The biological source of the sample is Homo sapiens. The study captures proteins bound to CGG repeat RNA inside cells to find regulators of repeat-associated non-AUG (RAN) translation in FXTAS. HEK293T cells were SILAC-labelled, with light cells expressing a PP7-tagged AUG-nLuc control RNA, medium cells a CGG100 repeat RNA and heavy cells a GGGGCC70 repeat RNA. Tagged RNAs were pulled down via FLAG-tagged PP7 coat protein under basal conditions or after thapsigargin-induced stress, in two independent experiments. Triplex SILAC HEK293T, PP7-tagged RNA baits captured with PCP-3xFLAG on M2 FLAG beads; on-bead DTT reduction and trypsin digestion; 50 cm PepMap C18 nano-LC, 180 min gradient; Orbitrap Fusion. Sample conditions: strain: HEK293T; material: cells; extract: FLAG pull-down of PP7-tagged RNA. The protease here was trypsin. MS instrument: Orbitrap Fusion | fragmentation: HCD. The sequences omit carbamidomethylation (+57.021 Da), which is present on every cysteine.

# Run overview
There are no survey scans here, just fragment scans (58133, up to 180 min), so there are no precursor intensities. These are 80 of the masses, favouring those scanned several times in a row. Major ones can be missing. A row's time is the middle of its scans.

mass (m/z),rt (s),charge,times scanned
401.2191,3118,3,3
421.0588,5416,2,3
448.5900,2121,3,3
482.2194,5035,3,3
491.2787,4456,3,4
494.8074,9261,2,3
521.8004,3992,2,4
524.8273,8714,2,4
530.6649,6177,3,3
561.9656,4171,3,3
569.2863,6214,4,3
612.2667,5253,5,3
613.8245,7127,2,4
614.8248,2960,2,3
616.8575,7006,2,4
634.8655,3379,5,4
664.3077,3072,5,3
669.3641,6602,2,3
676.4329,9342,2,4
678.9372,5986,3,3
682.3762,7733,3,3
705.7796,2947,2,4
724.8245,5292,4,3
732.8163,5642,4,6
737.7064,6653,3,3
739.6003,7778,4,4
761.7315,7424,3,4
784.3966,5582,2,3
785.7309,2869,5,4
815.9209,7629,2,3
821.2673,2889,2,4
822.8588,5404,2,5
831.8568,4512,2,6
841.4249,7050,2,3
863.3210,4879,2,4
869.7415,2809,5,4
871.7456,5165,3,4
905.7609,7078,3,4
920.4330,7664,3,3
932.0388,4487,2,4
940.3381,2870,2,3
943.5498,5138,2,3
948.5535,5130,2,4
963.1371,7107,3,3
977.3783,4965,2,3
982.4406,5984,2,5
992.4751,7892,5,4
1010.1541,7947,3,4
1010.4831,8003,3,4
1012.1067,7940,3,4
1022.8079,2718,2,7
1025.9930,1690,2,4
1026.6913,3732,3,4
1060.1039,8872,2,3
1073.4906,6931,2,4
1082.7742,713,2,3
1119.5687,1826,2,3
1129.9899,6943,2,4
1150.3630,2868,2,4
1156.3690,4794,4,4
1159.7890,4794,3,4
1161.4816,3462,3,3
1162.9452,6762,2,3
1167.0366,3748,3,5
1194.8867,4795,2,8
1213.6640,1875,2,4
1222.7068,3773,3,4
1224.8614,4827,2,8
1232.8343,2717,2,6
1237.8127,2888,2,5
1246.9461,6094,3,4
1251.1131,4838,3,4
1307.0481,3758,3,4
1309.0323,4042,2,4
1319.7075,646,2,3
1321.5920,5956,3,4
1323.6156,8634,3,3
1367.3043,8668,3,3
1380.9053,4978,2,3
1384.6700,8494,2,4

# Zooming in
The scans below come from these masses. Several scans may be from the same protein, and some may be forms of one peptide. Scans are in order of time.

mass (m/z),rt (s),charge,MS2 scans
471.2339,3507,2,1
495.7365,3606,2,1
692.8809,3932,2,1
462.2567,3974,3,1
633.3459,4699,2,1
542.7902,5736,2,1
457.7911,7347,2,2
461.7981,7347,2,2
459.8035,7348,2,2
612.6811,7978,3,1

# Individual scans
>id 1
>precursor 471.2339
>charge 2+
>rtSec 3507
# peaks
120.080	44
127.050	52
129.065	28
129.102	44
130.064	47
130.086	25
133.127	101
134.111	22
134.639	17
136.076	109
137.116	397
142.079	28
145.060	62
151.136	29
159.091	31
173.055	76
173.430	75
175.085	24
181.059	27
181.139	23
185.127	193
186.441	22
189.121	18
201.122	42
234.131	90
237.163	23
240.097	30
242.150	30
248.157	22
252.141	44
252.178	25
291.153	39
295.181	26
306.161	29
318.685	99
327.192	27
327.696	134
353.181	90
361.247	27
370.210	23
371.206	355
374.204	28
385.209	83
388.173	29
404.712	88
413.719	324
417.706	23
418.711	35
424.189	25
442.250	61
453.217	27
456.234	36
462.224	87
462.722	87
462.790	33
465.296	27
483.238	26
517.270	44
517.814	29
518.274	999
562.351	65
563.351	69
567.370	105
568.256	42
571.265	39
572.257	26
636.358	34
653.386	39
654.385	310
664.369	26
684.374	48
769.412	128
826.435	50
Matches:
1) DGDK[Label:13C(6)15N(2)]FWR[Label:13C(6)15N(4)] (near certain)
Assigned peaks: 120.080 (immonium F), 145.060 (a2), 159.091 (immonium W), 173.055 (b2), 185.127 (y1), 252.141 (DK[Label:13C(6)15N(2)] internal), 327.696 (y4(2+)), 371.206 (y2), 385.209 (y5(2+)), 404.712 (y6-H2O(2+)), 413.719 (y6(2+)), 424.189 (b4), 456.234 (GDK[Label:13C(6)15N(2)]F internal), 462.224 (p-H2O(2+)), 462.722 (p-NH3(2+)), 518.274 (y3), 571.265 (b5), 654.385 (y4), 769.412 (y5), 826.435 (y6)

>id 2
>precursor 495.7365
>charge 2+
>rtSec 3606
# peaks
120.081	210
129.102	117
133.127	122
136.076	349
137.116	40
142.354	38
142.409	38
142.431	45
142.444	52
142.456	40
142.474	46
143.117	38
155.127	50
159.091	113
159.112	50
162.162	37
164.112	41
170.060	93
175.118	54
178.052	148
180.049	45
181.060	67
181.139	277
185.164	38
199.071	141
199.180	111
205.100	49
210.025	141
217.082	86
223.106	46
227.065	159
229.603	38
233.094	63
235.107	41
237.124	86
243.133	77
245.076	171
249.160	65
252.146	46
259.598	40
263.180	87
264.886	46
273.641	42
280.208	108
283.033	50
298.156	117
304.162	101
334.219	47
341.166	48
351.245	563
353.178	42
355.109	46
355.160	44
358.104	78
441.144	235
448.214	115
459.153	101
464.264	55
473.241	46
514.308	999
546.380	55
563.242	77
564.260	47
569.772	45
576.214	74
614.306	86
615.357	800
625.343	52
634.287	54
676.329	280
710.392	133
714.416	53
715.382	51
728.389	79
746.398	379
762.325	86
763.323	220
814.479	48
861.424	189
Matches:
1) EDMTYAVR[Label:13C(6)] (near certain)
Assigned peaks: 136.076 (immonium Y), 164.112 (y1-NH3), 181.139 (y1), 205.100 (MT-CO internal), 217.082 (a2), 227.065 (b2-H2O), 233.094 (MT internal), 235.107 (YA internal), 245.076 (b2), 263.180 (y2-NH3), 280.208 (y2), 334.219 (y3-NH3), 351.245 (y3), 358.104 (b3-H2O), 459.153 (b4-H2O), 514.308 (y4), 615.357 (y5), 728.389 (y6-H2O), 746.398 (y6), 861.424 (y7)

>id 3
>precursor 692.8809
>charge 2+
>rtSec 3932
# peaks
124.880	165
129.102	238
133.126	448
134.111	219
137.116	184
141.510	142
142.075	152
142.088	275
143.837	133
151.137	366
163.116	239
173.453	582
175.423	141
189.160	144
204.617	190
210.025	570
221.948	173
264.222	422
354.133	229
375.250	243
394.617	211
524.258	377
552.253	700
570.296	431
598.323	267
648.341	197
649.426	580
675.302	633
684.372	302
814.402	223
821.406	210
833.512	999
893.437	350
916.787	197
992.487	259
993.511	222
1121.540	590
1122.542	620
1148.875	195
Matches:
1) TAQNHPMLVELK[Label:2H(4)] (likely)
Assigned peaks: 133.126 (y1-H2O), 134.111 (y1-NH3), 151.137 (y1), 264.222 (y2), 375.250 (y3-H2O), 524.258 (a5), 552.253 (b5), 570.296 (PMLVE internal), 598.323 (y10-NH3(2+)), 684.372 (p-NH3(2+)), 833.512 (y7), 893.437 (b8), 992.487 (b9), 1121.540 (b10), 1122.542 (b10+i)

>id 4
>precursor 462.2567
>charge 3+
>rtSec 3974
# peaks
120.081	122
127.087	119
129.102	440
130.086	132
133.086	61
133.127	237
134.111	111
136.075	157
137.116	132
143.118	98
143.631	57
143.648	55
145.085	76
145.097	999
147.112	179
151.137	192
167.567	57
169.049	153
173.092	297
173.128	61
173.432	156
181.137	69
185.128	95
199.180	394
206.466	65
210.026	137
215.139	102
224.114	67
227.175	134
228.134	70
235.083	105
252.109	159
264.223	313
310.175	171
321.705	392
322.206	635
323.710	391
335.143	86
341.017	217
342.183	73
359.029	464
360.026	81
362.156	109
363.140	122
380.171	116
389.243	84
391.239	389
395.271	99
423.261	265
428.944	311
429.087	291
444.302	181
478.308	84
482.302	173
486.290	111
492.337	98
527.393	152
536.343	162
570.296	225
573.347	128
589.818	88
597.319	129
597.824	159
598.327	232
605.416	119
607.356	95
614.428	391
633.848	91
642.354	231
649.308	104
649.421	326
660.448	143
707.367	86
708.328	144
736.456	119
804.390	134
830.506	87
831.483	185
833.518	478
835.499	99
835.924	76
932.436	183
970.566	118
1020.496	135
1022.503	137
Matches:
1) TAQNHPMLVELK[Label:2H(4)] (near certain)
Assigned peaks: 133.127 (y1-H2O), 134.111 (y1-NH3), 145.097 (a2), 151.137 (y1), 173.092 (b2), 264.223 (y2), 342.183 (PML internal), 492.337 (y4), 570.296 (PMLVE internal), 597.824 (y10-H2O(2+)), 598.327 (y10-NH3(2+)), 605.416 (y5), 633.848 (y11-NH3(2+)), 642.354 (y11(2+)), 649.308 (b6), 736.456 (y6), 833.518 (y7), 970.566 (y8)

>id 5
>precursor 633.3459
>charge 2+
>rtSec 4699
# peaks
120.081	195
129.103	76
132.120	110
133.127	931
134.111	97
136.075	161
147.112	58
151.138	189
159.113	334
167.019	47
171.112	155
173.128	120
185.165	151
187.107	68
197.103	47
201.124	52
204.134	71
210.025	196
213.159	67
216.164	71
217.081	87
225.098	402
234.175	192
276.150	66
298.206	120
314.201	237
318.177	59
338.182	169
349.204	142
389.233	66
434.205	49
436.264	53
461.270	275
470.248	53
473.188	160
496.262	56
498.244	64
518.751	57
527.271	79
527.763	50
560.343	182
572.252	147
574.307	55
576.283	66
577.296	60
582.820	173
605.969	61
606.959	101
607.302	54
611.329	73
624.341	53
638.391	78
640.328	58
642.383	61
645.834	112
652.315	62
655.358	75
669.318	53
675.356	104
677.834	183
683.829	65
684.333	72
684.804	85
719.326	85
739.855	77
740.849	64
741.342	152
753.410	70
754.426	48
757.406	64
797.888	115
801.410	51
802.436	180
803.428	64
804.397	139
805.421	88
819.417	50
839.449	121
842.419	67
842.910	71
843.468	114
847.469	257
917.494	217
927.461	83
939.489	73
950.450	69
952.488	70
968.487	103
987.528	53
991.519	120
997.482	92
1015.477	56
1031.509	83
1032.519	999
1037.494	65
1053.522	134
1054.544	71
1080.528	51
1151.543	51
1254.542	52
Matches:
1) TK[Label:2H(4)]DIEDVFYK[Label:2H(4)] (near certain)
Assigned peaks: 120.081 (immonium F), 133.127 (y1-H2O), 134.111 (y1-NH3), 136.075 (immonium Y), 151.138 (y1), 216.164 (b2-H2O), 234.175 (b2), 314.201 (y2), 338.182 (y5(2+)), 349.204 (b3), 461.270 (y3), 473.188 (DIED internal), 560.343 (y4), 574.307 (b5-NH3), 582.820 (y9(2+)), 624.341 (p-H2O(2+)), 675.356 (y5), 804.397 (y6), 805.421 (b7), 917.494 (y7), 952.488 (b8), 1015.477 (y8-NH3), 1032.519 (y8)

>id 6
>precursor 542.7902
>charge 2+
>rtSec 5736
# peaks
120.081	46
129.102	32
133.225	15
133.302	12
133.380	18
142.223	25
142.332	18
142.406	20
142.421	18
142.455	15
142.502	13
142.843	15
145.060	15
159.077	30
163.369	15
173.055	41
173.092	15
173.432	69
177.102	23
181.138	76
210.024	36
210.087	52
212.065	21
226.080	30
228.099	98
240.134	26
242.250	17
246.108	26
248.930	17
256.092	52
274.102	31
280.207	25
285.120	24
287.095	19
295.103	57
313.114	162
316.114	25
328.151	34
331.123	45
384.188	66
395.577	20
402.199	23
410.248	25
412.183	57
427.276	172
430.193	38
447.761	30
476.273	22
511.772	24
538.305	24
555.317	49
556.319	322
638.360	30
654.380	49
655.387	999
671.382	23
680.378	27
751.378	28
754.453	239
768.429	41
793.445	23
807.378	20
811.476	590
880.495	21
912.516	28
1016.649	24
Matches:
1) DGTGVVEFVR[Label:13C(6)] (near certain)
Assigned peaks: 120.081 (immonium F), 145.060 (a2), 159.077 (GT internal), 173.055 (b2), 181.138 (y1), 246.108 (a3), 256.092 (b3-H2O), 274.102 (b3), 280.207 (y2), 313.114 (b4-H2O), 331.123 (b4), 402.199 (a5), 410.248 (y3-NH3), 412.183 (b5-H2O), 427.276 (y3), 430.193 (b5), 447.761 (y8-H2O(2+)), 476.273 (y9-H2O(2+)), 538.305 (y4-H2O), 556.319 (y4), 638.360 (y5-NH3), 655.387 (y5), 754.453 (y6), 811.476 (y7), 912.516 (y8)

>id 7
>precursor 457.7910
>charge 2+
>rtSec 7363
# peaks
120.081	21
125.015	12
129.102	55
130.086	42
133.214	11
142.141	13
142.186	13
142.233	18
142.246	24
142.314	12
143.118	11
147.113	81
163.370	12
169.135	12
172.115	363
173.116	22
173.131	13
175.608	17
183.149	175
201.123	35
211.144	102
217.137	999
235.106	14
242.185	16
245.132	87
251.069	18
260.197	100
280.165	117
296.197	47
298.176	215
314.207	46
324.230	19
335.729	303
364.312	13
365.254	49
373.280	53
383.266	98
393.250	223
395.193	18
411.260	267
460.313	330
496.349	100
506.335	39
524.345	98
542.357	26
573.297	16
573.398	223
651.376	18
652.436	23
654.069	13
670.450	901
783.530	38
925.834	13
Matches:
1) MLPLSLLK (near certain)
Assigned peaks: 129.102 (y1-H2O), 130.086 (y1-NH3), 147.113 (y1), 183.149 (LP-CO internal), 201.123 (LS internal), 211.144 (LP internal), 217.137 (a2), 242.185 (y2-H2O), 245.132 (b2), 260.197 (y2), 280.165 (PLS-H2O internal), 296.197 (LSL-H2O internal), 298.176 (PLS internal), 314.207 (LSL internal), 324.230 (LPL internal), 335.729 (y6(2+)), 373.280 (y3), 383.266 (y7-H2O(2+)), 411.260 (LPLS internal), 460.313 (y4), 524.345 (PLSLL internal), 573.398 (y5), 652.436 (y6-H2O), 670.450 (y6), 783.530 (y7)

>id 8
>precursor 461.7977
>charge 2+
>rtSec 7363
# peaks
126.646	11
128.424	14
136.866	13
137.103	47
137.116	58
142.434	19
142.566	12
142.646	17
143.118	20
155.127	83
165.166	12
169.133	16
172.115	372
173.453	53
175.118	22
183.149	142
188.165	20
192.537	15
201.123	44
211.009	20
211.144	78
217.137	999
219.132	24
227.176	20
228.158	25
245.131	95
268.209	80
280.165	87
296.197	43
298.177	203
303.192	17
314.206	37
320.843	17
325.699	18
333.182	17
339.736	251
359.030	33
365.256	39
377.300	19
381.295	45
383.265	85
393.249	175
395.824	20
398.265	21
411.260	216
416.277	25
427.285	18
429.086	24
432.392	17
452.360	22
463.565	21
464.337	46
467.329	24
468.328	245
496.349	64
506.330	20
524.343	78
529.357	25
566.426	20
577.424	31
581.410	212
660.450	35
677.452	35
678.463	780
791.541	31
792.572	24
Against scan 7, this peptide measures about 8.01 Da heavier. Recurring here: that scan's b2. Shifted by that mass: scan 7's y1 to 155.127, y2 to 268.209, y3 to 381.295, y4 to 468.328, y5 to 581.410.
Matches:
1) MLPLSLLK[Label:13C(6)15N(2)] (near certain)
Assigned peaks: 137.116 (y1-H2O), 155.127 (y1), 183.149 (LP-CO internal), 201.123 (LS internal), 211.144 (LP internal), 217.137 (a2), 227.176 (LL internal), 245.131 (b2), 268.209 (y2), 280.165 (PLS-H2O internal), 296.197 (LSL-H2O internal), 298.177 (PLS internal), 314.206 (LSL internal), 339.736 (y6(2+)), 381.295 (y3), 411.260 (LPLS internal), 468.328 (y4), 524.343 (PLSLL internal), 581.410 (y5), 660.450 (y6-H2O), 678.463 (y6), 791.541 (y7)

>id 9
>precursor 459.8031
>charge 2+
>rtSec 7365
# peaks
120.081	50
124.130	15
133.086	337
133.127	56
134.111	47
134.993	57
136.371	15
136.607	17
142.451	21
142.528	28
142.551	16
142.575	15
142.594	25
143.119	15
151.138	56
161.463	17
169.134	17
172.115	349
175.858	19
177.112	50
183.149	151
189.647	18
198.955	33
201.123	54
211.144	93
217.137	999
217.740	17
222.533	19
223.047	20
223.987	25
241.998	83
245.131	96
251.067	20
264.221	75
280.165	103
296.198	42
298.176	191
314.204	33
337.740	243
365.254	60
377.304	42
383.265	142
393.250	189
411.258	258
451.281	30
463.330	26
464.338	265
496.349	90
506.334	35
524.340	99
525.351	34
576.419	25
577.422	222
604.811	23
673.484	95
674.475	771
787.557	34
Relative to scan 7, the neutral mass is about 4.02 Da heavier. Shared peaks include that scan's b2. Shifted by that mass: that scan's y1 to 151.138, y2 to 264.221, y3 to 377.304, y4 to 464.338, y5 to 577.422.
Matches:
1) MLPLSLLK[Label:2H(4)] (near certain)
Assigned peaks: 133.127 (y1-H2O), 134.111 (y1-NH3), 151.138 (y1), 183.149 (LP-CO internal), 201.123 (LS internal), 211.144 (LP internal), 217.137 (a2), 245.131 (b2), 264.221 (y2), 280.165 (PLS-H2O internal), 296.198 (LSL-H2O internal), 298.176 (PLS internal), 314.204 (LSL internal), 337.740 (y6(2+)), 377.304 (y3), 411.258 (LPLS internal), 464.338 (y4), 524.340 (PLSLL internal), 577.422 (y5), 674.475 (y6), 787.557 (y7)

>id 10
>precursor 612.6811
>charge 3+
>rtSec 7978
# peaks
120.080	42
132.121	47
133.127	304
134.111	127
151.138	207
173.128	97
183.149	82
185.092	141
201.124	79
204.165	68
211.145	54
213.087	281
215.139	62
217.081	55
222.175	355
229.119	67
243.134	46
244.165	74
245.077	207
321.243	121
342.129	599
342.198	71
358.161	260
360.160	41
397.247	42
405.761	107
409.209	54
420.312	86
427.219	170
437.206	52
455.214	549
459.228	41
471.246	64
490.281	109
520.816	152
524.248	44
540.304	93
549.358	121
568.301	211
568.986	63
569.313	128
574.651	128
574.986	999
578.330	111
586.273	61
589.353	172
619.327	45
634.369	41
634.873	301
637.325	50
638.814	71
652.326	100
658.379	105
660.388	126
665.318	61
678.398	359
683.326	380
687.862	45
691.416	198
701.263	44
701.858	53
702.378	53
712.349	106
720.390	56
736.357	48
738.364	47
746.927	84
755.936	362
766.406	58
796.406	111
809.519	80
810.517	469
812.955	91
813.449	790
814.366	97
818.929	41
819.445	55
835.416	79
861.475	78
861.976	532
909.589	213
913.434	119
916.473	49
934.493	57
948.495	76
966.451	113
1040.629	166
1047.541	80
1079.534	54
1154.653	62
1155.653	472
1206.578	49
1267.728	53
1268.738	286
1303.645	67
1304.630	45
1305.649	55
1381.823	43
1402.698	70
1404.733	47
Matches:
1) IPDEIIDMVK[Label:2H(4)]EEVVAK[Label:2H(4)] (near certain)
Assigned peaks: 133.127 (y1-H2O), 134.111 (y1-NH3), 151.138 (y1), 183.149 (a2), 185.092 (PD-CO internal), 201.124 (ID-CO internal), 204.165 (y2-H2O), 211.145 (b2), 213.087 (PD internal), 215.139 (EI-CO internal), 217.081 (DE-CO internal), 222.175 (y2), 229.119 (ID internal), 243.134 (EI internal), 245.077 (DE internal), 321.243 (y3), 342.129 (PDE internal), 358.161 (DEI internal), 360.160 (IDM internal), 397.247 (y7-NH3(2+)), 405.761 (y7(2+)), 420.312 (y4), 427.219 (a4), 437.206 (b4-H2O), 455.214 (b4), 459.228 (IDMV internal), 471.246 (DEII internal), 490.281 (VK[Label:2H(4)]EE internal), 520.816 (y9(2+)), 540.304 (a5), 549.358 (y5), 568.301 (b5), 574.986 (y15(3+)), 578.330 (y10(2+)), 634.873 (y11(2+)), 660.388 (y6-H2O), 678.398 (y6), 683.326 (PDEIID internal), 691.416 (y12(2+)), 746.927 (y13-H2O(2+)), 755.936 (y13(2+)), 796.406 (b7), 810.517 (y7), 813.449 (y14(2+)), 861.976 (y15(2+)), 909.589 (y8), 1040.629 (y9), 1155.653 (y10), 1268.738 (y11), 1381.823 (y12)

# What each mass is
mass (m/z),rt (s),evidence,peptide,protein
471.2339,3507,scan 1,DGDK[Label:13C(6)15N(2)]FWR[Label:13C(6)15N(4)],LSM4
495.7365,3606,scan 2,EDMTYAVR[Label:13C(6)],SRSF1
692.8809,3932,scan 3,TAQNHPMLVELK[Label:2H(4)] (uncertain),"LSM4, if the peptide is right"
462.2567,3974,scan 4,TAQNHPMLVELK[Label:2H(4)],LSM4
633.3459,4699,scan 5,TK[Label:2H(4)]DIEDVFYK[Label:2H(4)],SRSF1
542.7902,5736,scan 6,DGTGVVEFVR[Label:13C(6)],SRSF1
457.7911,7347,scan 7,MLPLSLLK,LSM4
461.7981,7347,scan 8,MLPLSLLK[Label:13C(6)15N(2)],LSM4
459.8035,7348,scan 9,MLPLSLLK[Label:2H(4)],LSM4
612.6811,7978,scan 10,IPDEIIDMVK[Label:2H(4)]EEVVAK[Label:2H(4)],LSM4

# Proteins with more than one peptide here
- Scans 1, 4, 7, 8, 9 and 10: 4 peptides of U6 snRNA-associated Sm-like protein LSm4 (LSM4, Q9Y4Z0). These scans cover residues 1-20, 49-55 and 71-86 of its 139 residues. Scan 3 may belong here too.
- Scans 2, 5 and 6: 3 peptides of Serine/arginine-rich splicing factor 1 (SRSF1, Q07955). These scans cover residues 29-38, 155-164 and 166-173 of its 248 residues.